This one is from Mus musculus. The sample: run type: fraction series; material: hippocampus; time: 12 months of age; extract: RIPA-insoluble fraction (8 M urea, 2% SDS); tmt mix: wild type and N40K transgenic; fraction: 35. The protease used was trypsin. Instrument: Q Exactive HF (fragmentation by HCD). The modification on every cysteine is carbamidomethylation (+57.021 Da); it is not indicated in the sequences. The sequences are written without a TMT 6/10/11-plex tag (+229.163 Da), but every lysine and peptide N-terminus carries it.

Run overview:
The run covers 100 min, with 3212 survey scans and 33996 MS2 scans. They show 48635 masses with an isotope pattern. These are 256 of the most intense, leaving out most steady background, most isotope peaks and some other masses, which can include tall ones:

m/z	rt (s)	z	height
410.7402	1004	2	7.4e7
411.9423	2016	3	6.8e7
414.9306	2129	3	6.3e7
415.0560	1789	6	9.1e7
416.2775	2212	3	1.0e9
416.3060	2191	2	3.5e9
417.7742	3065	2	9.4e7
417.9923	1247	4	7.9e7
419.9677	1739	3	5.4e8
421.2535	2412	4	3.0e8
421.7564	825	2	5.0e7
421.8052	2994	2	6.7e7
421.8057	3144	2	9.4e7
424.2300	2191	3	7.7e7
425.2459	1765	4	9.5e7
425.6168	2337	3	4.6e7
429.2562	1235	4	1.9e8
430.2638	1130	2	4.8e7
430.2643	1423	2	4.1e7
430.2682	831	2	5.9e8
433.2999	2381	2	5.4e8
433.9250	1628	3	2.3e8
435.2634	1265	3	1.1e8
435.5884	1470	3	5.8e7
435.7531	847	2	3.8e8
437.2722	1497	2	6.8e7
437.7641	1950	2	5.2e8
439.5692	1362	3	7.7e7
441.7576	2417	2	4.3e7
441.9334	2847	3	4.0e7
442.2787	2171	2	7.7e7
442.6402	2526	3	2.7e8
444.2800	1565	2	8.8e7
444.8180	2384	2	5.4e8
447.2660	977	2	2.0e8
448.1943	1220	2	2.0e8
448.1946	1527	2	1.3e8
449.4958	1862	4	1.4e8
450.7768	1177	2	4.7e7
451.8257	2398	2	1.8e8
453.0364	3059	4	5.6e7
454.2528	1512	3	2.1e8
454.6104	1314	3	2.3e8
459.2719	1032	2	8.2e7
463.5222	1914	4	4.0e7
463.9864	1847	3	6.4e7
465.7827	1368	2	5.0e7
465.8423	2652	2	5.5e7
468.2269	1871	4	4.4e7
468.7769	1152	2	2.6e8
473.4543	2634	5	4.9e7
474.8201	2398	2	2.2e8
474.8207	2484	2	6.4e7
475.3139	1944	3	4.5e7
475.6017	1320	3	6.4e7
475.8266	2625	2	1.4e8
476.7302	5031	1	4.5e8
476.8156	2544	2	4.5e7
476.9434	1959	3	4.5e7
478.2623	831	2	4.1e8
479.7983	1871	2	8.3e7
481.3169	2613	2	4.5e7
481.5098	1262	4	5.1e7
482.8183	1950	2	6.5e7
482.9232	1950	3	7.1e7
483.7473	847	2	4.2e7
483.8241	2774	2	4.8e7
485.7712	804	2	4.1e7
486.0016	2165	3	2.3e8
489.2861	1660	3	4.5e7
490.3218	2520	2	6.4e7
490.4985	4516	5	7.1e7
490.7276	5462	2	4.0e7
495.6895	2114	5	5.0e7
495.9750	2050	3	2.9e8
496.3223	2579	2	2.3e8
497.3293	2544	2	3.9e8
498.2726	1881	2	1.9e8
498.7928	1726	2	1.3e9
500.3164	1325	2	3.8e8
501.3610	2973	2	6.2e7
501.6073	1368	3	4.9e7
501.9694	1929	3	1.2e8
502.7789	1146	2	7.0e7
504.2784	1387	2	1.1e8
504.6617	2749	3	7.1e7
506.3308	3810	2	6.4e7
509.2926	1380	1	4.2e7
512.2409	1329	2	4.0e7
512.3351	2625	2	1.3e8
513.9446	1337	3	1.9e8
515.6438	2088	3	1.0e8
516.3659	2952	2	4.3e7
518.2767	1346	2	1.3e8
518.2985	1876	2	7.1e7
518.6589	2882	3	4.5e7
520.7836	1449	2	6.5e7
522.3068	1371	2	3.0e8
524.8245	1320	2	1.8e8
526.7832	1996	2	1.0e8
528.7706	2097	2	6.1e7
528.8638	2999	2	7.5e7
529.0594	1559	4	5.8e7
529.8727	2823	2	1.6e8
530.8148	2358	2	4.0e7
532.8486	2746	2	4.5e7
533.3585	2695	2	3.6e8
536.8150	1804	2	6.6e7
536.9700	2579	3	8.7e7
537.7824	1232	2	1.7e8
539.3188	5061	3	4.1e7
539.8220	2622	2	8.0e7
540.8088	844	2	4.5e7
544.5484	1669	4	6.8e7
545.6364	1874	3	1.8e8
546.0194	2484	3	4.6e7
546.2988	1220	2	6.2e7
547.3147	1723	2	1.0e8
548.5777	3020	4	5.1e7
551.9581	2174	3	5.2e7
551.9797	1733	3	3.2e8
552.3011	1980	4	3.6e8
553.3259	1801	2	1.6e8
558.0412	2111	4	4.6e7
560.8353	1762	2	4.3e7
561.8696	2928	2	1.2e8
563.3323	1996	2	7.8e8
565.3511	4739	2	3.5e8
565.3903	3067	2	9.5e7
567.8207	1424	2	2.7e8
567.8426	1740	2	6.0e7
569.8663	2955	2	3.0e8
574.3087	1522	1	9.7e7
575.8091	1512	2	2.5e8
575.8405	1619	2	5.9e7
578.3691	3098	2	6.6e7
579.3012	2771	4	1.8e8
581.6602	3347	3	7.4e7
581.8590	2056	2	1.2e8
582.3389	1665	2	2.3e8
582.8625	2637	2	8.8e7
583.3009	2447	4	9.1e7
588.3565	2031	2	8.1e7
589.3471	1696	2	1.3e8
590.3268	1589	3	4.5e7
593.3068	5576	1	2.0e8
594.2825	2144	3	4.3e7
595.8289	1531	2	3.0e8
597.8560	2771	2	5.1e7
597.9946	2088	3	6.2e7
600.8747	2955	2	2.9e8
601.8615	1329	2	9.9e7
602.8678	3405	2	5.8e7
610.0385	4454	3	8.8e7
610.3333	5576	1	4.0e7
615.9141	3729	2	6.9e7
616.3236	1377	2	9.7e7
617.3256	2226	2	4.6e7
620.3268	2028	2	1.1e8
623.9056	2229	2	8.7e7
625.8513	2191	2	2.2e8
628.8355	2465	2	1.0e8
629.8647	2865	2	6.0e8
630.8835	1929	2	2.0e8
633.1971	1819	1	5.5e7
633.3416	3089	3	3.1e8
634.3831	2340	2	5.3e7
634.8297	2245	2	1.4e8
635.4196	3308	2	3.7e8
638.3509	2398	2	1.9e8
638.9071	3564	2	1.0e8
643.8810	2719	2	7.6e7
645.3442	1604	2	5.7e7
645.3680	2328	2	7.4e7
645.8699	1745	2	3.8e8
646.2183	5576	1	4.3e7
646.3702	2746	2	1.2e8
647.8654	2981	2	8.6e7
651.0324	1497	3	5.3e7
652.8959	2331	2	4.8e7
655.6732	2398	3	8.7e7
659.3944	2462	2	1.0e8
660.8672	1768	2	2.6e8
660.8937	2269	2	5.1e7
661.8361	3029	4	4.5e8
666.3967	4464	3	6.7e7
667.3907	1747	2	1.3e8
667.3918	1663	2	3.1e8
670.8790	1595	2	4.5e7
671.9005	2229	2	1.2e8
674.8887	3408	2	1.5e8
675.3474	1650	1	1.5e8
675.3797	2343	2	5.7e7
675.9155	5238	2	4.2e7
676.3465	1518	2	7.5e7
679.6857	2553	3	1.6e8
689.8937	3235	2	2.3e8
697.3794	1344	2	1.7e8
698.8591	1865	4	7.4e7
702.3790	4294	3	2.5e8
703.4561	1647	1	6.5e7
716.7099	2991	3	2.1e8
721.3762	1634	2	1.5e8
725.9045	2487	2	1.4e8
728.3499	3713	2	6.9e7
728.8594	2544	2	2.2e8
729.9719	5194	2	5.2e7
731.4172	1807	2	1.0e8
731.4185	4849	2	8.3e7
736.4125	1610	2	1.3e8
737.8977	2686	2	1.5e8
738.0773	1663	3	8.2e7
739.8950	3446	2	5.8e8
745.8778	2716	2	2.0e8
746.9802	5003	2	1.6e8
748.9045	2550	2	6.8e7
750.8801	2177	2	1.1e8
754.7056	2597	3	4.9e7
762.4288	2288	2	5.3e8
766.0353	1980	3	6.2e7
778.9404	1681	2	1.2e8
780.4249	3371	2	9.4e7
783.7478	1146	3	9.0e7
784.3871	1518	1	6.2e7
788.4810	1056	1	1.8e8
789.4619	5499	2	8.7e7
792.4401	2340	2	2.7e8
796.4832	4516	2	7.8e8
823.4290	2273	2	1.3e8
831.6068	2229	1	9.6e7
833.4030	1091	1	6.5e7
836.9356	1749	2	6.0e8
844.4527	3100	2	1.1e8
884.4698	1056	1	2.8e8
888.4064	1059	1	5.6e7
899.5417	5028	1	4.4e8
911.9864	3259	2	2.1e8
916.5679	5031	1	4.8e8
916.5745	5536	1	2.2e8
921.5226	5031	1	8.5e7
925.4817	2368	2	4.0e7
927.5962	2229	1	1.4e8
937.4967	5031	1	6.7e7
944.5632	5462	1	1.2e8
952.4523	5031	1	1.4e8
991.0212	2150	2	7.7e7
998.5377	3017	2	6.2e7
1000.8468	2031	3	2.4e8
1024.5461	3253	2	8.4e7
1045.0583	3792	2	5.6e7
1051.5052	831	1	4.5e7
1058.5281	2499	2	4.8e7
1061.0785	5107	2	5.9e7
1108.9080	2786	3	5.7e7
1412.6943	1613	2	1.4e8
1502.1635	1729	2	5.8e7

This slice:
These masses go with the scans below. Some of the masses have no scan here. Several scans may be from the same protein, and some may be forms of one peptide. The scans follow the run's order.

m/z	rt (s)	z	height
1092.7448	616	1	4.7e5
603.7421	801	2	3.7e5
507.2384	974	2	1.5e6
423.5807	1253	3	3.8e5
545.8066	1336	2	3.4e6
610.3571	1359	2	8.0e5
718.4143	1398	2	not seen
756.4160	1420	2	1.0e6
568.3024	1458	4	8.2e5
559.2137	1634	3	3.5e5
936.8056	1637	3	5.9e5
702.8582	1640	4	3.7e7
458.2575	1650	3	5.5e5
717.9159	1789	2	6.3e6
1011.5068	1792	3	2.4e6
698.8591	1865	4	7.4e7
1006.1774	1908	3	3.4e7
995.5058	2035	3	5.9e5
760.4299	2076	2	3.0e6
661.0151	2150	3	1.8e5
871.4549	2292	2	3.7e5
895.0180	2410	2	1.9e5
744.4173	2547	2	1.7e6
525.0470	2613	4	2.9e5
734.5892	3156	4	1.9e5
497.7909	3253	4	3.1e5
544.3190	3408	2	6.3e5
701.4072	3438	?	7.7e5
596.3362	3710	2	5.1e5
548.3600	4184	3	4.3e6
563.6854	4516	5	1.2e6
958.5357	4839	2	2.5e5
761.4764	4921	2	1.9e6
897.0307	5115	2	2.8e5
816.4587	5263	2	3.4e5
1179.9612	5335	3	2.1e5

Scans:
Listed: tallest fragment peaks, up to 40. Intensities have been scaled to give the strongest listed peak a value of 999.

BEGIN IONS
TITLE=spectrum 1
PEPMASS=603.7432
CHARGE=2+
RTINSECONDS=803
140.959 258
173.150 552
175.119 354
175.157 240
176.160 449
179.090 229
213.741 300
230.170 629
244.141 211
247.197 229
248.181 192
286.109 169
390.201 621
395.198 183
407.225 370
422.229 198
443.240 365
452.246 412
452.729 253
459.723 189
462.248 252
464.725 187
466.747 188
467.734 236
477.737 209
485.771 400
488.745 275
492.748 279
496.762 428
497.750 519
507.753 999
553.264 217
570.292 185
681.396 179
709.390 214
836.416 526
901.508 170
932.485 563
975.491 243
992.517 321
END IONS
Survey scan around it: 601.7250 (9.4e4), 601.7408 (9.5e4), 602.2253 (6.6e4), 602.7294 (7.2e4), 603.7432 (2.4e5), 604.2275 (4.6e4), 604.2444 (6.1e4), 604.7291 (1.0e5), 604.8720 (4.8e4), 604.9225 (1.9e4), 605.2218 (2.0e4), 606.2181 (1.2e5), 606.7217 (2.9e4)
Proposed peptide: no confident match

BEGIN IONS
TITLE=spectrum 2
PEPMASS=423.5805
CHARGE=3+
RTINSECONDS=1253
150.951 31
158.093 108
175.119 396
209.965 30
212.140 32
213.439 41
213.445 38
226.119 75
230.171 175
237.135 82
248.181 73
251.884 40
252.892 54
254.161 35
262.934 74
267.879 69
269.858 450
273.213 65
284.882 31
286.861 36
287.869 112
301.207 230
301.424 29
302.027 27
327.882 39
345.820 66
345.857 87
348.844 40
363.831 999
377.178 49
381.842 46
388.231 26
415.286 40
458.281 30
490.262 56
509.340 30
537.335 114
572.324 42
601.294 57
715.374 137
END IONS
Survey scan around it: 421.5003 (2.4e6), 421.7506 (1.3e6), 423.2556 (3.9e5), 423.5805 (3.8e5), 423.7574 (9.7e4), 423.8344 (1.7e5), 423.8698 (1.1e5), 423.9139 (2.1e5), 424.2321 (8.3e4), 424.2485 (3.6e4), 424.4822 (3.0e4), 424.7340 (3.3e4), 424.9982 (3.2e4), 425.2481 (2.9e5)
Proposed peptide: APRPQLSDR, confident
Source protein: Atypical kinase COQ8B, mitochondrial (Coq8b, Q566J8)
Ions assigned: {"175.119": "y1", "377.178": "y3", "490.262": "y4", "715.374": "y6", "301.207": "b1", "158.093": "y1-NH3", "601.294": "y5-NH3", "537.335": "b3-NH3", "273.213": "a1", "230.171": "intact tag"}

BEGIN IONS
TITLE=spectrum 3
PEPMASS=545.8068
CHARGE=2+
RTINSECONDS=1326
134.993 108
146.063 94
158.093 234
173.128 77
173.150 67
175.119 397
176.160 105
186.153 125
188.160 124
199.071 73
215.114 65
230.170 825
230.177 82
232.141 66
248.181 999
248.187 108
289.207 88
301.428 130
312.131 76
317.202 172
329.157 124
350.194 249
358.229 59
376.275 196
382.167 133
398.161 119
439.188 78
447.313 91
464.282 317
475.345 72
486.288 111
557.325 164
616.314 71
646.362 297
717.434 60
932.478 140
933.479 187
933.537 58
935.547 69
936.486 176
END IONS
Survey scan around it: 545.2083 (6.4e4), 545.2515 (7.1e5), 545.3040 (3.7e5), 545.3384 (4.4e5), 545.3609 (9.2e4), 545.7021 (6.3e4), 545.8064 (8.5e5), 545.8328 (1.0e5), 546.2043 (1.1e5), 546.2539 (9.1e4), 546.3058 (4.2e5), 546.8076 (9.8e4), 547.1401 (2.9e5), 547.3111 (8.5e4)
Proposed peptide: SLDTVNGR, confident
Source protein: Inositol polyphosphate-4-phosphatase type I A (Inpp4a, D3Z230)
Ions assigned: {"175.119": "y1", "232.141": "y2", "317.202": "b1", "646.362": "b4", "158.093": "y1-NH3", "215.114": "y2-NH3", "329.157": "y3-NH3", "289.207": "a1", "230.170": "intact tag"}

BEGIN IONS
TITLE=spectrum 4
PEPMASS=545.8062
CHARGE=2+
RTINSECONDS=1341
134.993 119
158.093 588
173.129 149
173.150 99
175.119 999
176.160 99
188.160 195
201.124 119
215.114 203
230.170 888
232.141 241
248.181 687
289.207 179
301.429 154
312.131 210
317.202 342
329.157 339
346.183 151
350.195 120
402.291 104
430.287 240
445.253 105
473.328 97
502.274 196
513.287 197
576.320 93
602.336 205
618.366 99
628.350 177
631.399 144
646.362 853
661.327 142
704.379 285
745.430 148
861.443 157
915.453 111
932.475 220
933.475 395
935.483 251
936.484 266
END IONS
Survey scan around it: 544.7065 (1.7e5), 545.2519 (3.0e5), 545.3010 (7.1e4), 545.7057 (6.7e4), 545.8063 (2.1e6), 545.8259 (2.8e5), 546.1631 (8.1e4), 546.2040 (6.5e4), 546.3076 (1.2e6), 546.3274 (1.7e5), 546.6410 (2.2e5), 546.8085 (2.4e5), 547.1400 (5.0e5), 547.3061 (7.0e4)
Same precursor as scan 3 and at about the same time. Recurring here: that scan's b1, b4, y1 and y2.
Proposed peptide: SLDTVNGR, confident
Source protein: Inositol polyphosphate-4-phosphatase type I A (Inpp4a, D3Z230)
Ions assigned: {"175.119": "y1", "232.141": "y2", "346.183": "y3", "445.253": "y4", "661.327": "y6", "317.202": "b1", "430.287": "b2", "646.362": "b4", "745.430": "b5", "158.093": "y1-NH3", "215.114": "y2-NH3", "329.157": "y3-NH3", "628.350": "b4-H2O", "289.207": "a1", "402.291": "a2", "618.366": "a4", "173.129": "int. TV-CO", "201.124": "int. TV", "230.170": "intact tag"}

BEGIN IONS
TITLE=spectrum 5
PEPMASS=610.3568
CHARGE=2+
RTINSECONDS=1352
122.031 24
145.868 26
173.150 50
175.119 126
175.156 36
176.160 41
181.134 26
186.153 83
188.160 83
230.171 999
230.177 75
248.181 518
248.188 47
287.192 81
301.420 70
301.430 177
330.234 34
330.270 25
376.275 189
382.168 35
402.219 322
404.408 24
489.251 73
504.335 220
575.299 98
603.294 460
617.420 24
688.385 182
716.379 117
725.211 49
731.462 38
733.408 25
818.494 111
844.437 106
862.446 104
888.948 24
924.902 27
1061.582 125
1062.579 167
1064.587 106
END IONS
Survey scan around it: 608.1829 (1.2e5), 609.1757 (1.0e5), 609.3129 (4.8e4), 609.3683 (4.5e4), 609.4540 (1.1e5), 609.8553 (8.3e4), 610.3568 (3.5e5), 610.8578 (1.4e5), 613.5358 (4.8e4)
Proposed peptide: GDSNIQK, confident
Source protein: Tyrosine-protein phosphatase non-receptor type 2 (Ptpn2, Q06180)
Ions assigned: {"376.275": "y1", "504.335": "y2", "617.420": "y3", "731.462": "y4", "818.494": "y5", "287.192": "b1", "402.219": "b2", "489.251": "b3", "603.294": "b4", "716.379": "b5", "844.437": "b6", "575.299": "a4", "688.385": "a5", "230.171": "intact tag"}

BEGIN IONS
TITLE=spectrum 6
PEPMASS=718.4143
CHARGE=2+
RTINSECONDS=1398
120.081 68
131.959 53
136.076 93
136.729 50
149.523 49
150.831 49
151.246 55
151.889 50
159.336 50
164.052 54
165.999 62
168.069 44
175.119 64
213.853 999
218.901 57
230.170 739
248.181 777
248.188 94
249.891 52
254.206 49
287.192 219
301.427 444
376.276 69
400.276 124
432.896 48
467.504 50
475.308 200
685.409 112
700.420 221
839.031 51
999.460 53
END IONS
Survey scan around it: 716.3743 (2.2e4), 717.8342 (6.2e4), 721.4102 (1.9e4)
Proposed peptide: none found

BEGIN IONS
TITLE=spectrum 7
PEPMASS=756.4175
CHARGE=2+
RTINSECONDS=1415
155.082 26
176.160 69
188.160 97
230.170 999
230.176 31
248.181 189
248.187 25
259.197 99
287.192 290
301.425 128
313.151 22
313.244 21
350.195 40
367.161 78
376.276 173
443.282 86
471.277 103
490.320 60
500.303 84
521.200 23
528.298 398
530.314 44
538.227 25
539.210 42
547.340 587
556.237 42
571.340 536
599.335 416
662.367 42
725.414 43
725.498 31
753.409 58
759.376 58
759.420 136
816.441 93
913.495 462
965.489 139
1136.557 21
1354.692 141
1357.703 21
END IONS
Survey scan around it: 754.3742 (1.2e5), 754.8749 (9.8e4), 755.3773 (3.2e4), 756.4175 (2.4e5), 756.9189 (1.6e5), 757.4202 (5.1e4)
Proposed peptide: GPSGAPGPDGNK, confident
Source protein: Collagen alpha-2(I) chain (Col1a2, Q01149)
Ions assigned: {"376.276": "y1", "490.320": "y2", "547.340": "y3", "662.367": "y4", "759.420": "y5", "816.441": "y6", "913.495": "y7", "287.192": "b1", "471.277": "b3", "528.298": "b4", "599.335": "b5", "753.409": "b7", "965.489": "b9", "1136.557": "b11", "530.314": "y3-NH3", "259.197": "a1", "443.282": "a3", "500.303": "a4", "571.340": "a5", "725.414": "a7", "155.082": "int. PG", "313.151": "int. PSGA", "367.161": "int. PGPD", "538.227": "int. PGPDGN", "230.170": "intact tag"}

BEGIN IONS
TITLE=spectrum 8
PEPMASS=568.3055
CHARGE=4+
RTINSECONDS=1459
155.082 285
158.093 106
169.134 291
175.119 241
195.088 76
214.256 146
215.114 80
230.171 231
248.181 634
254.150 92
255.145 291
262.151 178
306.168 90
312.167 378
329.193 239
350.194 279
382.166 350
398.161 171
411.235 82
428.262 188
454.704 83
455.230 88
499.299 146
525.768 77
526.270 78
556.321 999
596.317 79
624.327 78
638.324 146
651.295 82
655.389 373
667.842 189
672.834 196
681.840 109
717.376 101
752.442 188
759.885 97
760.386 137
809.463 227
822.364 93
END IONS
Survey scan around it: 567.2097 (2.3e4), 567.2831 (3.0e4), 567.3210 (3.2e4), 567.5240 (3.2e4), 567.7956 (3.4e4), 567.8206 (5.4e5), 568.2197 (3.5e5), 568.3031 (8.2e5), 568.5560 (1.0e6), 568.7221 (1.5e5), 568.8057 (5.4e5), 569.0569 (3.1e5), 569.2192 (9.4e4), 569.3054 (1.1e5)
Proposed peptide: HGNRGEP[Oxidation]GPAGSVGPVGAVGPR, leaning
Source protein: Collagen alpha-2(I) chain (Col1a2, Q01149), if the peptide is right
Ions assigned: {"175.119": "y1", "329.193": "y3", "428.262": "y4", "499.299": "y5", "556.321": "y6", "655.389": "y7", "752.442": "y8", "809.463": "y9", "525.768": "b8++", "638.324": "b11++", "681.840": "b12++", "759.885": "b14++", "158.093": "y1-NH3", "255.145": "y2-NH3", "312.167": "y3-NH3", "411.235": "y4-NH3", "672.834": "b12-H2O++", "155.082": "int. GP", "254.150": "int. VGP", "230.171": "intact tag", "526.270": "b8++ iso1", "760.386": "b14++ iso1"}

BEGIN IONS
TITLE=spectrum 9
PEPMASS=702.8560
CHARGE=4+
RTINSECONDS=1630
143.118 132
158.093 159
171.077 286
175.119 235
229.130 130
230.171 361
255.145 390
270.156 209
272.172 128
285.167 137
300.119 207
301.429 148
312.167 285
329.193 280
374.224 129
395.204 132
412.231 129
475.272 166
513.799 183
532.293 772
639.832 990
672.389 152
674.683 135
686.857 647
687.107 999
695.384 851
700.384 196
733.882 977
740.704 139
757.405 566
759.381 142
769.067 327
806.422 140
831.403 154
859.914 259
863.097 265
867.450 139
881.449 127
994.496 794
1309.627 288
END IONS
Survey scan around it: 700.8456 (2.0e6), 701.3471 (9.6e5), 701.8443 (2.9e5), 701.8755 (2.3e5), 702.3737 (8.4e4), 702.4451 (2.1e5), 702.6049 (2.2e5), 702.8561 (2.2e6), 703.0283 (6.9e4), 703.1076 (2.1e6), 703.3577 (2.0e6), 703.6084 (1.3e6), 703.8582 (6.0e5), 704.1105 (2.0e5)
Proposed peptide: GSTGPAGIRGPNGDAGRP[Oxidation]GEP[Oxidation]GLM[Oxidation]GPR, doubtful
Source protein: Collagen alpha-2(I) chain (Col1a2, Q01149), if the peptide is right
Ions assigned: {"175.119": "y1", "272.172": "y2", "329.193": "y3", "759.381": "y7", "374.224": "b2", "475.272": "b3", "532.293": "b4", "700.384": "b6", "757.405": "b7", "513.799": "b9++", "733.882": "b14++", "740.704": "b22+++", "158.093": "y1-NH3", "255.145": "y2-NH3", "312.167": "y3-NH3", "412.231": "y4-CH4SO", "695.384": "y7-CH4SO", "881.449": "y9-CH4SO", "994.496": "y10-CH4SO", "867.450": "b17-NH3++", "672.389": "a6", "686.857": "precursor-CH4SO++++", "285.167": "int. AGR", "300.119": "int. P[Oxidation]GE", "230.171": "intact tag", "687.107": "precursor-CH4SO++++ iso1"}

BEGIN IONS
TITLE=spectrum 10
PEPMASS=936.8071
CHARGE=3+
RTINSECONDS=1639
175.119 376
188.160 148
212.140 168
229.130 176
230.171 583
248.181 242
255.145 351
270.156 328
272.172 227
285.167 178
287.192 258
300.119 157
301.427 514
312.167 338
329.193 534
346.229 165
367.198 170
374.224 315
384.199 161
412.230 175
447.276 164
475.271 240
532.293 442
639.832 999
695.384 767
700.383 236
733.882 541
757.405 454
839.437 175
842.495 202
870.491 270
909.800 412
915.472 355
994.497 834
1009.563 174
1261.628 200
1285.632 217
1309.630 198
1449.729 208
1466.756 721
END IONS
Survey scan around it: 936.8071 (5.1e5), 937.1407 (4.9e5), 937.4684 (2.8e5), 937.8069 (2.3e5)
Proposed peptide: GSTGPAGIRGPNGDAGRP[Oxidation]GEP[Oxidation]GLM[Oxidation]GPR, doubtful
Source protein: Collagen alpha-2(I) chain (Col1a2, Q01149), if the peptide is right
Ions assigned: {"175.119": "y1", "272.172": "y2", "329.193": "y3", "287.192": "b1", "374.224": "b2", "475.271": "b3", "532.293": "b4", "700.383": "b6", "757.405": "b7", "870.491": "b8", "1466.756": "b14", "733.882": "b14++", "255.145": "y2-NH3", "312.167": "y3-NH3", "412.230": "y4-CH4SO", "695.384": "y7-CH4SO", "994.497": "y10-CH4SO", "1009.563": "b9-NH3", "1449.729": "b14-NH3", "346.229": "a2", "447.276": "a3", "842.495": "a8", "915.472": "precursor-CH4SO+++", "270.156": "int. RP[Oxidation]", "285.167": "int. AGR", "300.119": "int. P[Oxidation]GE", "384.199": "int. GRP[Oxidation]G", "230.171": "intact tag"}

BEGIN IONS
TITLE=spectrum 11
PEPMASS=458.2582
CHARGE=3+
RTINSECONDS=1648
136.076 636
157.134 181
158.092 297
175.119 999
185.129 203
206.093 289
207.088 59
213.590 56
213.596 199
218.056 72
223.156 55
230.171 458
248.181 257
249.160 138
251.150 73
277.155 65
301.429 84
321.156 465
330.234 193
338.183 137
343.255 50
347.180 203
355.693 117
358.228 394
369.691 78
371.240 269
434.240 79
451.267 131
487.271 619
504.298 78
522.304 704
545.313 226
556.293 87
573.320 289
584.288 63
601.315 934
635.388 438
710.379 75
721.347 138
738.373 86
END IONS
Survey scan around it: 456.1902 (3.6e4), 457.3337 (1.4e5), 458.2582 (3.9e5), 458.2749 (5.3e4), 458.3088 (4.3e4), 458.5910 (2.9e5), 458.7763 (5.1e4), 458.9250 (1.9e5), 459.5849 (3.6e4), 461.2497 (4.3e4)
Proposed peptide: QENHLALYR, confident
Source protein: Transmembrane protein 94 (Tmem94, Q7TSH8)
Ions assigned: {"175.119": "y1", "338.183": "y2", "451.267": "y3", "522.304": "y4", "635.388": "y5", "358.228": "b1", "487.271": "b2", "601.315": "b3", "738.373": "b4", "369.691": "b4++", "158.092": "y1-NH3", "321.156": "y2-NH3", "434.240": "y3-NH3", "584.288": "b3-NH3", "721.347": "b4-NH3", "330.234": "a1", "573.320": "a3", "710.379": "a4", "157.134": "int. LA-CO", "185.129": "int. LA", "223.156": "int. HL-CO", "249.160": "int. LY-CO", "251.150": "int. HL", "277.155": "int. LY", "136.076": "Imm-Y", "230.171": "intact tag"}

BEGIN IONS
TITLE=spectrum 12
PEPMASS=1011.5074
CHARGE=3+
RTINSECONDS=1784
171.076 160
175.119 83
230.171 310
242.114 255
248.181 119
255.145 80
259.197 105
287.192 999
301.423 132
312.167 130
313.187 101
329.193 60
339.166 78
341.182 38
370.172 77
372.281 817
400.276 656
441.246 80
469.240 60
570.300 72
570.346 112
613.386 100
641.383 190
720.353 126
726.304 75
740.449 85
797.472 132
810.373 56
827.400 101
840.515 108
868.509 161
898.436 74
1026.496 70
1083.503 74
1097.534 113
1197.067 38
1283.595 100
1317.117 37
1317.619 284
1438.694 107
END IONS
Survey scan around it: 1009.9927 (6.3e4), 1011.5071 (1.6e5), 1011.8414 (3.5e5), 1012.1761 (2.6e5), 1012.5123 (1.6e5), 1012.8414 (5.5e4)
Proposed peptide: GIP[Oxidation]GAVGAP[Oxidation]GPAGASGDRGEAGAAGP[Oxidation]SGP[Oxidation]AGPR, leaning
Source protein: Collagen alpha-2(I) chain (Col1a2, Q01149), if the peptide is right
Ions assigned: {"175.119": "y1", "329.193": "y3", "570.300": "y6", "827.400": "y9", "898.436": "y10", "1026.496": "y12", "1097.534": "y13", "1283.595": "y15", "720.353": "y16++", "287.192": "b1", "400.276": "b2", "570.346": "b4", "641.383": "b5", "740.449": "b6", "797.472": "b7", "868.509": "b8", "255.145": "y2-NH3", "312.167": "y3-NH3", "810.373": "y9-NH3", "259.197": "a1", "372.281": "a2", "613.386": "a5", "840.515": "a8", "171.076": "int. P[Oxidation]G", "242.114": "int. P[Oxidation]GA", "339.166": "int. AP[Oxidation]GP", "341.182": "int. P[Oxidation]GAV", "469.240": "int. P[Oxidation]GAVGA", "230.171": "intact tag"}

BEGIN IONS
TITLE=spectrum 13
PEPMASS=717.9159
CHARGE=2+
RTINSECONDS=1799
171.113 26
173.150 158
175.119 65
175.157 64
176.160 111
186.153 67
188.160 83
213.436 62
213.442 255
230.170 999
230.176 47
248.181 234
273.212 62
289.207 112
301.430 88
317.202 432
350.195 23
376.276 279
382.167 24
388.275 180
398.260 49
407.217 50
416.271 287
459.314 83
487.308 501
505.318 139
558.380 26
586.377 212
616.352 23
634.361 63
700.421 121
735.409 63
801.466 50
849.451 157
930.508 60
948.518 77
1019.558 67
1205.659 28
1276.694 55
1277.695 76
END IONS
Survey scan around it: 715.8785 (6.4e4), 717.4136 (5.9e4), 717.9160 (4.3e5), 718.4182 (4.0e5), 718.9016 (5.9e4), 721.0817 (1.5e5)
Proposed peptide: SVAVNTEEK, confident
Source protein: SH3-containing GRB2-like protein 3-interacting protein 1 (Sgip1, Q8VD37)
Ions assigned: {"376.276": "y1", "505.318": "y2", "634.361": "y3", "735.409": "y4", "849.451": "y5", "948.518": "y6", "1019.558": "y7", "317.202": "b1", "416.271": "b2", "487.308": "b3", "586.377": "b4", "700.421": "b5", "801.466": "b6", "930.508": "b7", "616.352": "y3-H2O", "398.260": "b2-H2O", "289.207": "a1", "388.275": "a2", "459.314": "a3", "558.380": "a4", "171.113": "int. VA", "230.170": "intact tag"}

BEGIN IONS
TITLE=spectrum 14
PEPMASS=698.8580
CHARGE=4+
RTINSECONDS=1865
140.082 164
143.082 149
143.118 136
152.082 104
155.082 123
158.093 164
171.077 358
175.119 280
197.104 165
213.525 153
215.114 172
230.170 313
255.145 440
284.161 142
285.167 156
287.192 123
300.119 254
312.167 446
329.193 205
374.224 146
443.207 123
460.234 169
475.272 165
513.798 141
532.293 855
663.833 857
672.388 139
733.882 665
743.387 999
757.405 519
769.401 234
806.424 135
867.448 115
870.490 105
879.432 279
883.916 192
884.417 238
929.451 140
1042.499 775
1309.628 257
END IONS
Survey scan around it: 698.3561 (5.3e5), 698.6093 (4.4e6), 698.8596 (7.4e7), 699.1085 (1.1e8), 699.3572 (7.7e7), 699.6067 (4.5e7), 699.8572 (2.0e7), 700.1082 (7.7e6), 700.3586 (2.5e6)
Proposed peptide: GSTGPAGIRGPNGDAGRP[Oxidation]GEP[Oxidation]GLMGPR, leaning
Source protein: Collagen alpha-2(I) chain (Col1a2, Q01149), if the peptide is right
Ions assigned: {"175.119": "y1", "329.193": "y3", "460.234": "y4", "743.387": "y7", "929.451": "y9", "1042.499": "y10", "663.833": "y13++", "883.916": "y18++", "287.192": "b1", "374.224": "b2", "475.272": "b3", "532.293": "b4", "757.405": "b7", "870.490": "b8", "513.798": "b9++", "733.882": "b14++", "769.401": "b15++", "158.093": "y1-NH3", "255.145": "y2-NH3", "312.167": "y3-NH3", "443.207": "y4-NH3", "867.448": "b17-NH3++", "143.082": "int. P[Oxidation]G-CO", "155.082": "int. GP", "171.077": "int. P[Oxidation]G", "284.161": "int. P[Oxidation]GL", "285.167": "int. AGR", "300.119": "int. P[Oxidation]GE", "230.170": "intact tag", "884.417": "y18++ iso1"}

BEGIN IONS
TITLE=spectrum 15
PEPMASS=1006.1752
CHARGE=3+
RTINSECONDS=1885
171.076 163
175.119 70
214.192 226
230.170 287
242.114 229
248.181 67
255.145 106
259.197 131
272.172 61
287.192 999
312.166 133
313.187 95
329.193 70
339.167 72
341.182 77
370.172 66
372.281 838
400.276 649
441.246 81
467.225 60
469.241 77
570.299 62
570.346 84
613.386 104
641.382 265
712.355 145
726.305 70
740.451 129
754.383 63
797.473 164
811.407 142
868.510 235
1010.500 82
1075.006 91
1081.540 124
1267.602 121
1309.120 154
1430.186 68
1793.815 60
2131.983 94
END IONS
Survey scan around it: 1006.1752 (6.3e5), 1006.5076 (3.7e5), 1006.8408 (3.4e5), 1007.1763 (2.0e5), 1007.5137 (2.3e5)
Proposed peptide: GIP[Oxidation]GAVGAP[Oxidation]GPAGASGDRGEAGAAGPSGP[Oxidation]AGPR, leaning
Source protein: Collagen alpha-2(I) chain (Col1a2, Q01149), if the peptide is right
Ions assigned: {"175.119": "y1", "272.172": "y2", "329.193": "y3", "570.299": "y6", "754.383": "y8", "811.407": "y9", "1010.500": "y12", "1081.540": "y13", "1267.602": "y15", "712.355": "y16++", "1075.006": "y25++", "287.192": "b1", "400.276": "b2", "570.346": "b4", "641.382": "b5", "740.451": "b6", "797.473": "b7", "868.510": "b8", "255.145": "y2-NH3", "312.166": "y3-NH3", "1793.815": "y21-NH3", "2131.983": "y25-NH3", "259.197": "a1", "372.281": "a2", "613.386": "a5", "171.076": "int. P[Oxidation]G", "242.114": "int. P[Oxidation]GA", "339.167": "int. AP[Oxidation]GP", "341.182": "int. P[Oxidation]GAV", "467.225": "int. P[Oxidation]GPAGA", "469.241": "int. P[Oxidation]GAVGA", "230.170": "intact tag"}

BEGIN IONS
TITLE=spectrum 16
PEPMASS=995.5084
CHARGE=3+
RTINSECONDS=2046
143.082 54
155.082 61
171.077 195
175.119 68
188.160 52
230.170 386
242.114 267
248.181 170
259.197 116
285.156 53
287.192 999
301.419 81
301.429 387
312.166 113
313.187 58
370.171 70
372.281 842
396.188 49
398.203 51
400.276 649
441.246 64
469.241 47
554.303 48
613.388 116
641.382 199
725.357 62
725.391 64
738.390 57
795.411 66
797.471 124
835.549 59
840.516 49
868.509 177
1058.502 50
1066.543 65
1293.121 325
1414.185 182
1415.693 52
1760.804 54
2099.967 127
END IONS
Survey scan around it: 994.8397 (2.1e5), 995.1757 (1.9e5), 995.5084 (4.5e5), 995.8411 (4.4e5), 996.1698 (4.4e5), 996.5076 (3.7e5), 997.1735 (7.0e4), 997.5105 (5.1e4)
Proposed peptide: GIP[Oxidation]GAVGAPGPAGASGDRGEAGAAGPSGPAGPR, tentative
Source protein: Collagen alpha-2(I) chain (Col1a2, Q01149), if the peptide is right
Ions assigned: {"175.119": "y1", "554.303": "y6", "738.390": "y8", "795.411": "y9", "469.241": "y11++", "1293.121": "y31++", "287.192": "b1", "400.276": "b2", "641.382": "b5", "797.471": "b7", "868.509": "b8", "312.166": "y3-NH3", "259.197": "a1", "372.281": "a2", "613.388": "a5", "840.516": "a8", "143.082": "int. AA", "155.082": "int. PG", "171.077": "int. P[Oxidation]G", "242.114": "int. P[Oxidation]GA", "285.156": "int. GAVG", "398.203": "int. P[Oxidation]GAVG", "230.170": "intact tag"}

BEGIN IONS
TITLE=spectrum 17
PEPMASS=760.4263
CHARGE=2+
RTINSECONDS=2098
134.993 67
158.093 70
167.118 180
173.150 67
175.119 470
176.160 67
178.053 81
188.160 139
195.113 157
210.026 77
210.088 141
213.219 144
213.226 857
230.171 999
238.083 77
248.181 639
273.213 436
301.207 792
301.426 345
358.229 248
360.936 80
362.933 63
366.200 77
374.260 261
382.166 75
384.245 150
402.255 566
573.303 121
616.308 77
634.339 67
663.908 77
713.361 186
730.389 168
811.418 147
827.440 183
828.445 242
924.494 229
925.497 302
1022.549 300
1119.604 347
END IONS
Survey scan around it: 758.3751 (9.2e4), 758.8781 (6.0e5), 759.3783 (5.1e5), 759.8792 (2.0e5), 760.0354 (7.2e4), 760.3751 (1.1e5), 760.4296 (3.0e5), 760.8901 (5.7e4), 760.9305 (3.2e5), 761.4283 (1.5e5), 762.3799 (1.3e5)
Proposed peptide: ATPPPPPPPTYR, confident
Source protein: SH3-containing GRB2-like protein 3-interacting protein 1 (Sgip1, Q8VD37)
Ions assigned: {"175.119": "y1", "730.389": "y6", "827.440": "y7", "924.494": "y8", "301.207": "b1", "402.255": "b2", "158.093": "y1-NH3", "616.308": "y5-NH3", "713.361": "y6-NH3", "384.245": "b2-H2O", "273.213": "a1", "374.260": "a2", "230.171": "intact tag"}

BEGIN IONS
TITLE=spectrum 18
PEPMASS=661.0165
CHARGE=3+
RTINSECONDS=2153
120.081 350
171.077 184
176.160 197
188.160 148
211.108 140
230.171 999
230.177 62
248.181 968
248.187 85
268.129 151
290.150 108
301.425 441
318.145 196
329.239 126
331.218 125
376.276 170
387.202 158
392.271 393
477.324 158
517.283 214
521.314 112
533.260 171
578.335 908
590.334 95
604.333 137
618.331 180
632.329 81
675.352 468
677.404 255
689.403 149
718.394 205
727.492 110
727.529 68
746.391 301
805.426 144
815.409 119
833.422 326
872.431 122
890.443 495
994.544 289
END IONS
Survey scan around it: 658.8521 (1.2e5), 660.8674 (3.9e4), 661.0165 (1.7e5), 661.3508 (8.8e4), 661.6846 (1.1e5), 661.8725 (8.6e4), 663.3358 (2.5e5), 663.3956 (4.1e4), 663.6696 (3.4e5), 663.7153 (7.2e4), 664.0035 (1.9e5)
Proposed peptide: unknown

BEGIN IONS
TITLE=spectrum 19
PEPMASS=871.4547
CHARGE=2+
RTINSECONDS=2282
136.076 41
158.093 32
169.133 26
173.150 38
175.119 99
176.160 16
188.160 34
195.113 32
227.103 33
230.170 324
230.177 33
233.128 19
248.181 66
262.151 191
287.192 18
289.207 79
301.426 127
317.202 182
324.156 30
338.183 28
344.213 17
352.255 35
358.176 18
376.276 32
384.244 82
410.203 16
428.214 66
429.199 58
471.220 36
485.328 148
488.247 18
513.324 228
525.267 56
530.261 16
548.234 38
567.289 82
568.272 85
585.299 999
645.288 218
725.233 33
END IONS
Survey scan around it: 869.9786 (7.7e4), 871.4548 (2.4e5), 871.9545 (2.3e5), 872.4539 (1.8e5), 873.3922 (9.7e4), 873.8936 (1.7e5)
Proposed peptide: SPVPPYTADPPESR, fairly confident
Source protein: Striated muscle-specific serine/threonine-protein kinase (Speg, Q62407)
Ions assigned: {"175.119": "y1", "262.151": "y2", "488.247": "y4", "585.299": "y5", "317.202": "b1", "513.324": "b3", "158.093": "y1-NH3", "471.220": "y4-NH3", "567.289": "y5-H2O", "568.272": "y5-NH3", "289.207": "a1", "485.328": "a3", "195.113": "int. PP", "227.103": "int. PE", "324.156": "int. PPE", "358.176": "int. PPY", "530.261": "int. PPYTA", "548.234": "int. PYTAD", "645.288": "int. PPYTAD", "136.076": "Imm-Y", "230.170": "intact tag"}

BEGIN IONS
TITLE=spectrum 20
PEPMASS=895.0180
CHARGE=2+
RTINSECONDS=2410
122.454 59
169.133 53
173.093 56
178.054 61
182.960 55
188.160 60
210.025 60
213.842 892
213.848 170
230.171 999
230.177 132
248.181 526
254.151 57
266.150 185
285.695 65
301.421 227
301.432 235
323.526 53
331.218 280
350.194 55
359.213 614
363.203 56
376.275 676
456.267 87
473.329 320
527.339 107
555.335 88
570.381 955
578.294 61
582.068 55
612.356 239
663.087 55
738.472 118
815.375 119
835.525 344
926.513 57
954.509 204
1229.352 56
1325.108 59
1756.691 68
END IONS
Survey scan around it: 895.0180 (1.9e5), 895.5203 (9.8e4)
Proposed peptide: EPVGPSSAPPAPPK, confident
Source protein: Regulation of nuclear pre-mRNA domain-containing protein 2 (Rprd2, Q6NXI6)
Ions assigned: {"376.275": "y1", "473.329": "y2", "570.381": "y3", "738.472": "y5", "835.525": "y6", "359.213": "b1", "456.267": "b2", "555.335": "b3", "612.356": "b4", "954.509": "b8", "331.218": "a1", "527.339": "a3", "926.513": "a8", "254.151": "int. PVG", "266.150": "int. APP", "363.203": "int. PPAP", "230.171": "intact tag"}

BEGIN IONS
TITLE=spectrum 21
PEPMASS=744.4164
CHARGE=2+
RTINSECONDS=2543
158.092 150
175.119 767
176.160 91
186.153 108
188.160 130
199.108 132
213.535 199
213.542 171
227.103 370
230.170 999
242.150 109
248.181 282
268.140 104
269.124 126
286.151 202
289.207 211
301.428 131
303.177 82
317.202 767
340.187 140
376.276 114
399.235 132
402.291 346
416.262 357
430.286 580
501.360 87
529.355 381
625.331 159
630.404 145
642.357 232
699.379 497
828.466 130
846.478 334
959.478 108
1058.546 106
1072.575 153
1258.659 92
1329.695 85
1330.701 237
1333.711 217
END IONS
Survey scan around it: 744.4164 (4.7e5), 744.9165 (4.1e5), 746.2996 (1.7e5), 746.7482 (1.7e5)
Proposed peptide: SIVTDTPELQR, confident
Source protein: LIM zinc-binding domain-containing Nebulette (Nebl, Q9DC07)
Ions assigned: {"175.119": "y1", "303.177": "y2", "416.262": "y3", "642.357": "y5", "959.478": "y8", "1058.546": "y9", "317.202": "b1", "430.286": "b2", "529.355": "b3", "630.404": "b4", "846.478": "b6", "1072.575": "b8", "158.092": "y1-NH3", "286.151": "y2-NH3", "399.235": "y3-NH3", "625.331": "y5-NH3", "828.466": "b6-H2O", "289.207": "a1", "402.291": "a2", "501.360": "a3", "199.108": "int. TP", "227.103": "int. PE", "242.150": "int. LQ", "340.187": "int. PEL", "230.170": "intact tag"}

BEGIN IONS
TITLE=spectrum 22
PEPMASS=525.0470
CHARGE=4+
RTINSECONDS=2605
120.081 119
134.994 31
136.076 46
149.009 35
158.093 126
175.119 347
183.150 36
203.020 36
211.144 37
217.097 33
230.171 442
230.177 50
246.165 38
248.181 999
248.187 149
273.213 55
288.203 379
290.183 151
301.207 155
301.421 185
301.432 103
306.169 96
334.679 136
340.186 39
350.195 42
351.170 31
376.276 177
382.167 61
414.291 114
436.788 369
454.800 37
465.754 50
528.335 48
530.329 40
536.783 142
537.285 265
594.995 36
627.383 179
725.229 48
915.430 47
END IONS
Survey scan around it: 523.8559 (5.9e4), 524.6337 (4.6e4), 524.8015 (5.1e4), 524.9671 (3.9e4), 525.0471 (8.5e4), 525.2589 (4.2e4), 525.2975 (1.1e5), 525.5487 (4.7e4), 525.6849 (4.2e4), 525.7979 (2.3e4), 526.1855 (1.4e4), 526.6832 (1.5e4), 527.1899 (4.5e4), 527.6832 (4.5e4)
Proposed peptide: ALNSRGEDLERPLELR, confident
Source protein: Desmoglein-4 (Dsg4, Q7TMD7)
Ions assigned: {"175.119": "y1", "288.203": "y2", "530.329": "y4", "627.383": "y5", "301.207": "b1", "414.291": "b2", "528.335": "b3", "536.783": "b8++", "158.093": "y1-NH3", "273.213": "a1", "340.186": "int. PLE", "230.171": "intact tag"}

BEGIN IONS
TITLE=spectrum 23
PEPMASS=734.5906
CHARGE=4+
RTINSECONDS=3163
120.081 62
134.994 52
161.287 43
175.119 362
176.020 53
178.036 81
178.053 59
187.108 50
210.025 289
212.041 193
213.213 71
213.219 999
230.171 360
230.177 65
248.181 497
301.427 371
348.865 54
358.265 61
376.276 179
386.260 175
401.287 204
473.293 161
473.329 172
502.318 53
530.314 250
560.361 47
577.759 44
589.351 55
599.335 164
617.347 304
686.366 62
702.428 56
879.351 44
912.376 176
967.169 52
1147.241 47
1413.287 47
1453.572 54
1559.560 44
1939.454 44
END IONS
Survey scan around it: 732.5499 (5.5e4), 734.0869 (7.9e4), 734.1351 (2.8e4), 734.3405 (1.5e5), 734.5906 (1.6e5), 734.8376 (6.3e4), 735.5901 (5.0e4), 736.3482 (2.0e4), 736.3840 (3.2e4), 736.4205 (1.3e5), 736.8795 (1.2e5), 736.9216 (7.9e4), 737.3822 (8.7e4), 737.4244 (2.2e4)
Proposed peptide: not identified

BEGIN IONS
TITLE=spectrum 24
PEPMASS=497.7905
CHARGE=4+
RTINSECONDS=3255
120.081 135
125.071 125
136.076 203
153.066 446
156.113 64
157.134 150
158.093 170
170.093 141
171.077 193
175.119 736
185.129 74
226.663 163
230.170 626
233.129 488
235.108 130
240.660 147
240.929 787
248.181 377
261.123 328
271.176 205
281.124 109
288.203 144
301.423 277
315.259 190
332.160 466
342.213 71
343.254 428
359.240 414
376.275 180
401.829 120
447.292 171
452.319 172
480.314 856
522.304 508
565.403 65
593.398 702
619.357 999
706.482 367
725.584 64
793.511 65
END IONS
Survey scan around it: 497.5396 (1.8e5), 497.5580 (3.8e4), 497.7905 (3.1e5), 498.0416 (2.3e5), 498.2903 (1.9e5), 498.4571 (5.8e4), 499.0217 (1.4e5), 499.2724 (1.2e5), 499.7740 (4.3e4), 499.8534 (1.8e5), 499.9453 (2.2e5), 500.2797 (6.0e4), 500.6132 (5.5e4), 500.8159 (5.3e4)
Proposed peptide: IHLISM[Oxidation]QSTIPYALR, fairly confident
Source protein: Fibrinogen gamma chain (Fgg, Q8VCM7)
Ions assigned: {"175.119": "y1", "288.203": "y2", "359.240": "y3", "522.304": "y4", "619.357": "y5", "343.254": "b1", "480.314": "b2", "240.660": "b2++", "593.398": "b3", "706.482": "b4", "793.511": "b5", "158.093": "y1-NH3", "271.176": "y2-NH3", "342.213": "y3-NH3", "315.259": "a1", "452.319": "a2", "565.403": "a3", "157.134": "int. AL-CO", "185.129": "int. AL", "233.129": "int. PY-CO", "235.108": "int. YA", "261.123": "int. PY", "332.160": "int. PYA", "136.076": "Imm-Y", "230.170": "intact tag"}

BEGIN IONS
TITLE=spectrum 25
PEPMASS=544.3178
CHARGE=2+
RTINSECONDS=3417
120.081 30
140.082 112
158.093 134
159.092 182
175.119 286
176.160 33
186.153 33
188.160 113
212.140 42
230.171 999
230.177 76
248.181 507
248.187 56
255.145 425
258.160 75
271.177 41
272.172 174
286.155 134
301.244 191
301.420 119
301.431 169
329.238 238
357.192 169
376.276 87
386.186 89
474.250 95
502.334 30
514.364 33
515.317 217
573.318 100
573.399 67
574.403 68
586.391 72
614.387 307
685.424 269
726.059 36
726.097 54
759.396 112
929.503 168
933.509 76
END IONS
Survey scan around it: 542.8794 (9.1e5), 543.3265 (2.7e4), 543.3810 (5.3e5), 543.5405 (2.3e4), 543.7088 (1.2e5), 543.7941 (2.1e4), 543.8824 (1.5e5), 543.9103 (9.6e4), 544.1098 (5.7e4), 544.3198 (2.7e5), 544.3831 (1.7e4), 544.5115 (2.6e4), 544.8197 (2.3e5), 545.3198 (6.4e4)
Proposed peptide: VWVAMPR, confident
Source protein: Striated muscle-specific serine/threonine-protein kinase (Speg, Q62407)
Ions assigned: {"175.119": "y1", "272.172": "y2", "474.250": "y4", "573.318": "y5", "759.396": "y6", "329.238": "b1", "515.317": "b2", "614.387": "b3", "685.424": "b4", "158.093": "y1-NH3", "255.145": "y2-NH3", "386.186": "y3-NH3", "301.244": "a1", "586.391": "a3", "258.160": "int. WV-CO", "286.155": "int. WV", "357.192": "int. WVA", "159.092": "Imm-W", "230.171": "intact tag"}

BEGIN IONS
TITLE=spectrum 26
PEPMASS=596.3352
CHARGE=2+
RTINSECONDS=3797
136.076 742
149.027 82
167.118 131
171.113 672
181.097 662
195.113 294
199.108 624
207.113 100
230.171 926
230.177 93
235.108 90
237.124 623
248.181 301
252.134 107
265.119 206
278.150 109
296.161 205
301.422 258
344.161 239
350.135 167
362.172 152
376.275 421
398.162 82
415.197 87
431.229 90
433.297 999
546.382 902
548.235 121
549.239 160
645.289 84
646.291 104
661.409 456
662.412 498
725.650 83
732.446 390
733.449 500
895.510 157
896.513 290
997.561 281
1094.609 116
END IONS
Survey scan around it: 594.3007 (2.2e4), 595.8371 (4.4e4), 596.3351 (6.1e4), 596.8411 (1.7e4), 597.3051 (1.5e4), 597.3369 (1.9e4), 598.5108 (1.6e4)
Proposed peptide: EDGDGLK, doubtful
Source protein: Tomoregulin-1 (Tmeff1, Q6PFE7), if the peptide is right
Ions assigned: {"376.275": "y1", "546.382": "y3", "661.409": "y4", "646.291": "b4", "230.171": "intact tag"}

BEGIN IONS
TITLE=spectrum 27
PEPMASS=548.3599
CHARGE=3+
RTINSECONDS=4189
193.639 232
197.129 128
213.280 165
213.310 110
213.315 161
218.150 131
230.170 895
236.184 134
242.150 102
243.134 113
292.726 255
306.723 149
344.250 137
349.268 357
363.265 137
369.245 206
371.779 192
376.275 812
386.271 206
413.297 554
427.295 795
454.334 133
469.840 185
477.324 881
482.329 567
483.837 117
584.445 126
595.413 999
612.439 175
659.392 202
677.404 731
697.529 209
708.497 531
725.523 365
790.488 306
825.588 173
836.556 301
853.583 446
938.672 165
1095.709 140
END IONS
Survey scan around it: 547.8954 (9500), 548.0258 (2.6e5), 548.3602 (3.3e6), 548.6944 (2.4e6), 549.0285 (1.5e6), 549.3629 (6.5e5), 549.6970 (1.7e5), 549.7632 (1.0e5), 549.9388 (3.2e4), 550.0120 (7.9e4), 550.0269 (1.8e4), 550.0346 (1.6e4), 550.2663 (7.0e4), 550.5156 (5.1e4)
Proposed peptide: RLLLQLEATK, confident
Source protein: Dynactin subunit 2 (Dctn2, Q99KJ8)
Ions assigned: {"376.275": "y1", "477.324": "y2", "677.404": "y4", "790.488": "y5", "386.271": "b1", "193.639": "b1++", "612.439": "b3", "306.723": "b3++", "725.523": "b4", "363.265": "b4++", "853.583": "b5", "427.295": "b5++", "483.837": "b6++", "1095.709": "b7", "659.392": "y4-H2O", "482.329": "b2-NH3", "595.413": "b3-NH3", "708.497": "b4-NH3", "836.556": "b5-NH3", "584.445": "a3", "697.529": "a4", "825.588": "a5", "242.150": "int. LQ", "243.134": "int. LE", "230.170": "intact tag"}

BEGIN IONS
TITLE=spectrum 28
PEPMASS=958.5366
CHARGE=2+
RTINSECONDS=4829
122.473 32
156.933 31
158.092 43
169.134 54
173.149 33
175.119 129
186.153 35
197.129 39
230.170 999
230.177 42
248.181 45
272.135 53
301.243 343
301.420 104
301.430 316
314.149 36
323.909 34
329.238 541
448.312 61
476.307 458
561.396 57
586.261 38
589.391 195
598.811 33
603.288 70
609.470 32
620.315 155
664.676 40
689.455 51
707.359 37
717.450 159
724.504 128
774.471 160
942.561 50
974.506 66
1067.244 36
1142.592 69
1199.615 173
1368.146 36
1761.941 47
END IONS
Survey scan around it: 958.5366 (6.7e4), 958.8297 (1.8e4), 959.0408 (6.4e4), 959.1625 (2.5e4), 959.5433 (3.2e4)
Proposed peptide: VFLQGPAPVGTPSFNR, confident
Source protein: Ankyrin repeat and KH domain containing 1 (Ankhd1, E9PUR0)
Ions assigned: {"175.119": "y1", "620.315": "y5", "974.506": "y9", "1142.592": "y11", "1199.615": "y12", "329.238": "b1", "476.307": "b2", "589.391": "b3", "717.450": "b4", "774.471": "b5", "942.561": "b7", "158.092": "y1-NH3", "272.135": "y2-NH3", "603.288": "y5-NH3", "301.243": "a1", "448.312": "a2", "561.396": "a3", "689.455": "a4", "169.134": "int. PV-CO", "197.129": "int. PV", "230.170": "intact tag"}

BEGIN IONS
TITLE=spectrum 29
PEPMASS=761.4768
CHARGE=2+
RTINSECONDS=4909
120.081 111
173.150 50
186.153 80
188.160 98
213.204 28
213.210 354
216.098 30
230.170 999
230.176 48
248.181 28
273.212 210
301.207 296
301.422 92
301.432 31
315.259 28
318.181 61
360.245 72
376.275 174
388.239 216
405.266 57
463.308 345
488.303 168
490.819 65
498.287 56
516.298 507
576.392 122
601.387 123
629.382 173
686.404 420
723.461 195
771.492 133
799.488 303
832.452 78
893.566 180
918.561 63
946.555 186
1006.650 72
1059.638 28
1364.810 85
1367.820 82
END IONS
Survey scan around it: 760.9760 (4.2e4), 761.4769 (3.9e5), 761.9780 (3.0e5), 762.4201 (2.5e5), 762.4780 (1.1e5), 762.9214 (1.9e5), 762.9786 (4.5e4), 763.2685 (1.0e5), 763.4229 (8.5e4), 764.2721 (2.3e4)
Proposed peptide: ASQLGIFISK, confident
Source protein: PDZ domain-containing protein 11 (Pdzd11, Q9CZG9)
Ions assigned: {"376.275": "y1", "463.308": "y2", "576.392": "y3", "723.461": "y4", "893.566": "y6", "1006.650": "y7", "301.207": "b1", "388.239": "b2", "516.298": "b3", "629.382": "b4", "686.404": "b5", "799.488": "b6", "946.555": "b7", "1059.638": "b8", "498.287": "b3-H2O", "273.212": "a1", "360.245": "a2", "488.303": "a3", "601.387": "a4", "771.492": "a6", "918.561": "a7", "216.098": "int. SQ", "318.181": "int. GIF", "120.081": "Imm-F", "230.170": "intact tag"}

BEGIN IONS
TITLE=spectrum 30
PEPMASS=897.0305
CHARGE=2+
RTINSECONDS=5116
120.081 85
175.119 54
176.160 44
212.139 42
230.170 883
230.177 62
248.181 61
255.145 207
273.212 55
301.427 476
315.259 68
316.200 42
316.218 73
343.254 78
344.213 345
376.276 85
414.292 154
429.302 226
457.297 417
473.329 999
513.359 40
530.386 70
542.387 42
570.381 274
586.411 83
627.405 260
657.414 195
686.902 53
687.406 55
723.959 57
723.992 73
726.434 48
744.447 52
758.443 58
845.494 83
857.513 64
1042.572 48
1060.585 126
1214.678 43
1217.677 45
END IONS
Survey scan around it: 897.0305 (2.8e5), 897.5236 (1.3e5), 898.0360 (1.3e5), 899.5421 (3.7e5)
Proposed peptide: NLLSSTQSFIPK, confident
Source protein: Regulation of nuclear pre-mRNA domain-containing protein 2 (Rprd2, Q6NXI6)
Ions assigned: {"376.276": "y1", "473.329": "y2", "586.411": "y3", "344.213": "b1", "457.297": "b2", "570.381": "b3", "657.414": "b4", "744.447": "b5", "845.494": "b6", "1060.585": "b8", "726.434": "b5-H2O", "1042.572": "b8-H2O", "316.218": "a1", "429.302": "a2", "542.387": "a3", "120.081": "Imm-F", "230.170": "intact tag"}

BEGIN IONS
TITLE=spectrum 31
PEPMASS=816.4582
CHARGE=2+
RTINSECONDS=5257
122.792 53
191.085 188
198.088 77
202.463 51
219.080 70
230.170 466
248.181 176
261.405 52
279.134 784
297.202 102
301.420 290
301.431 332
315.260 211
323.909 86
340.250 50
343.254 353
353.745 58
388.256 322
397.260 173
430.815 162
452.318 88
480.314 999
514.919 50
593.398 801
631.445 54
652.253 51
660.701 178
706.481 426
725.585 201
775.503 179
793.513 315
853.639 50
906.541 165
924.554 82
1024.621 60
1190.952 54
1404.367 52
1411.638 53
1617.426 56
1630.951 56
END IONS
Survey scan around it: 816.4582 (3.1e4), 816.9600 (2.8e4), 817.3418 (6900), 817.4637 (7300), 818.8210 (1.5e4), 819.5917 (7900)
Compared with scan 24, the neutral mass is about 356.23 Da lighter. Shared peaks include that scan's b1, b2, b3, b4 and b5.
Proposed peptide: IHLISMQSTIPY, confident
Source protein: Fibrinogen gamma chain (Fgg, Q8VCM7)
Ions assigned: {"279.134": "y2", "343.254": "b1", "480.314": "b2", "593.398": "b3", "706.481": "b4", "793.513": "b5", "924.554": "b6", "775.503": "b5-H2O", "906.541": "b6-H2O", "315.260": "a1", "452.318": "a2", "191.085": "int. SM-CO", "219.080": "int. SM", "230.170": "intact tag"}

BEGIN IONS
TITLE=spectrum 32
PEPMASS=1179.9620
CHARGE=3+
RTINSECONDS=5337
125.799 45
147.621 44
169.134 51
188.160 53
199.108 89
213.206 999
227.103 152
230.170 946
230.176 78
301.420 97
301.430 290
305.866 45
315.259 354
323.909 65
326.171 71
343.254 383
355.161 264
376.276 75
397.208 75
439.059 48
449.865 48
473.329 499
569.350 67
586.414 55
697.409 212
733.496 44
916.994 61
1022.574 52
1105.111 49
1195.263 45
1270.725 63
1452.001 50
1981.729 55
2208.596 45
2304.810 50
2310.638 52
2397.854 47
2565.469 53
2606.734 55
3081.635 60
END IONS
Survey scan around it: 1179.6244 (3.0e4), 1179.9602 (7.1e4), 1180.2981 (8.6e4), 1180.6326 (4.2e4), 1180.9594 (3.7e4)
Proposed peptide: LPEQPVEAPSEIADSSMTRPQESLELPK selected as M+1, leaning; or LPEQPVEAPSEIADSSMTRPQ[Deamidated]ESLELPK, doubtful
Deamidation and a 13C precursor both add about 1 Da.
Source protein: Protein SON (Son, Q9QX47)
Ions assigned under the best match: {"376.276": "y1", "473.329": "y2", "586.414": "y3", "343.254": "b1", "569.350": "b3", "697.409": "b4", "1022.574": "b7", "315.259": "a1", "326.171": "int. PVE", "355.161": "int. PEQ", "397.208": "int. PVEA", "230.170": "intact tag"}

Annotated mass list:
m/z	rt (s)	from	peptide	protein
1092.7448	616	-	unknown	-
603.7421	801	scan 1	unknown	-
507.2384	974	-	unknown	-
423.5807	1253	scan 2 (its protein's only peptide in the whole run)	APRPQLSDR	Coq8b (rests on one peptide)
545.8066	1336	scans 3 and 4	SLDTVNGR	Inpp4a
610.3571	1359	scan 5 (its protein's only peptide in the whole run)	GDSNIQK	Ptpn2 (rests on one peptide)
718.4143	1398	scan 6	unknown	-
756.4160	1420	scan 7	GPSGAPGPDGNK	Col1a2
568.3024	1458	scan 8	HGNRGEP[Oxidation]GPAGSVGPVGAVGPR (uncertain)	Col1a2, if the peptide is right
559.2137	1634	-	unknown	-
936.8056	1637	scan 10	GSTGPAGIRGPNGDAGRP[Oxidation]GEP[Oxidation]GLM[Oxidation]GPR (only a guess)	Col1a2, if the peptide is right
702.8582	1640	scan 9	GSTGPAGIRGPNGDAGRP[Oxidation]GEP[Oxidation]GLM[Oxidation]GPR (only a guess)	Col1a2, if the peptide is right
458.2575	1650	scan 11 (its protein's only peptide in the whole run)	QENHLALYR	Tmem94 (rests on one peptide)
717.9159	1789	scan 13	SVAVNTEEK	Sgip1
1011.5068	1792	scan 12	GIP[Oxidation]GAVGAP[Oxidation]GPAGASGDRGEAGAAGP[Oxidation]SGP[Oxidation]AGPR (uncertain)	Col1a2, if the peptide is right
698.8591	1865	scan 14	GSTGPAGIRGPNGDAGRP[Oxidation]GEP[Oxidation]GLMGPR (uncertain)	Col1a2, if the peptide is right
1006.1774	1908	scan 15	GIP[Oxidation]GAVGAP[Oxidation]GPAGASGDRGEAGAAGPSGP[Oxidation]AGPR (uncertain)	Col1a2, if the peptide is right
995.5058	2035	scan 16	GIP[Oxidation]GAVGAPGPAGASGDRGEAGAAGPSGPAGPR (only a guess)	Col1a2, if the peptide is right
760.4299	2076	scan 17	ATPPPPPPPTYR	Sgip1
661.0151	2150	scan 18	unknown	-
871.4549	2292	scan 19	SPVPPYTADPPESR	Speg
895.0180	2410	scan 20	EPVGPSSAPPAPPK	Rprd2
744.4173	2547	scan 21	SIVTDTPELQR	Nebl
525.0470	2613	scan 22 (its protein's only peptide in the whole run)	ALNSRGEDLERPLELR	Dsg4 (rests on one peptide)
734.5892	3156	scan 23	unknown	-
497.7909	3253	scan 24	IHLISM[Oxidation]QSTIPYALR	Fgg
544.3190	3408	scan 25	VWVAMPR	Speg
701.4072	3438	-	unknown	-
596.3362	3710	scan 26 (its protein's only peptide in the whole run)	EDGDGLK (only a guess)	Tmeff1, if the peptide is right (rests on one peptide)
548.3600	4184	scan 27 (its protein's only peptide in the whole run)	RLLLQLEATK	Dctn2 (rests on one peptide)
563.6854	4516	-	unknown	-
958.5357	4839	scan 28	VFLQGPAPVGTPSFNR	Ankhd1
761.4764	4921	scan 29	ASQLGIFISK	Pdzd11
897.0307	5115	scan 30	NLLSSTQSFIPK	Rprd2
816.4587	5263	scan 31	IHLISMQSTIPY	Fgg
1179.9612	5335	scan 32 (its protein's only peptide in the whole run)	LPEQPVEAPSEIADSSMTRPQESLELPK selected as M+1 (uncertain)	Son (rests on one peptide)

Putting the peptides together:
- Scans 13 and 17: 2 peptides of SH3-containing GRB2-like protein 3-interacting protein 1 (Sgip1, Q8VD37). These scans cover residues 303-311 and 408-419 of its 806 residues.
- Scans 19 and 25: 2 peptides of Striated muscle-specific serine/threonine-protein kinase (Speg, Q62407). These scans cover residues 614-627 and 1909-1915 of its 3262 residues.
- Scans 20 and 30: 2 peptides of Regulation of nuclear pre-mRNA domain-containing protein 2 (Rprd2, Q6NXI6). These scans cover residues 596-607 and 1226-1239 of its 1469 residues.
- Scans 24 and 31: 2 peptides of Fibrinogen gamma chain (Fgg, Q8VCM7). These scans cover residues 258-272 of its 436 residues.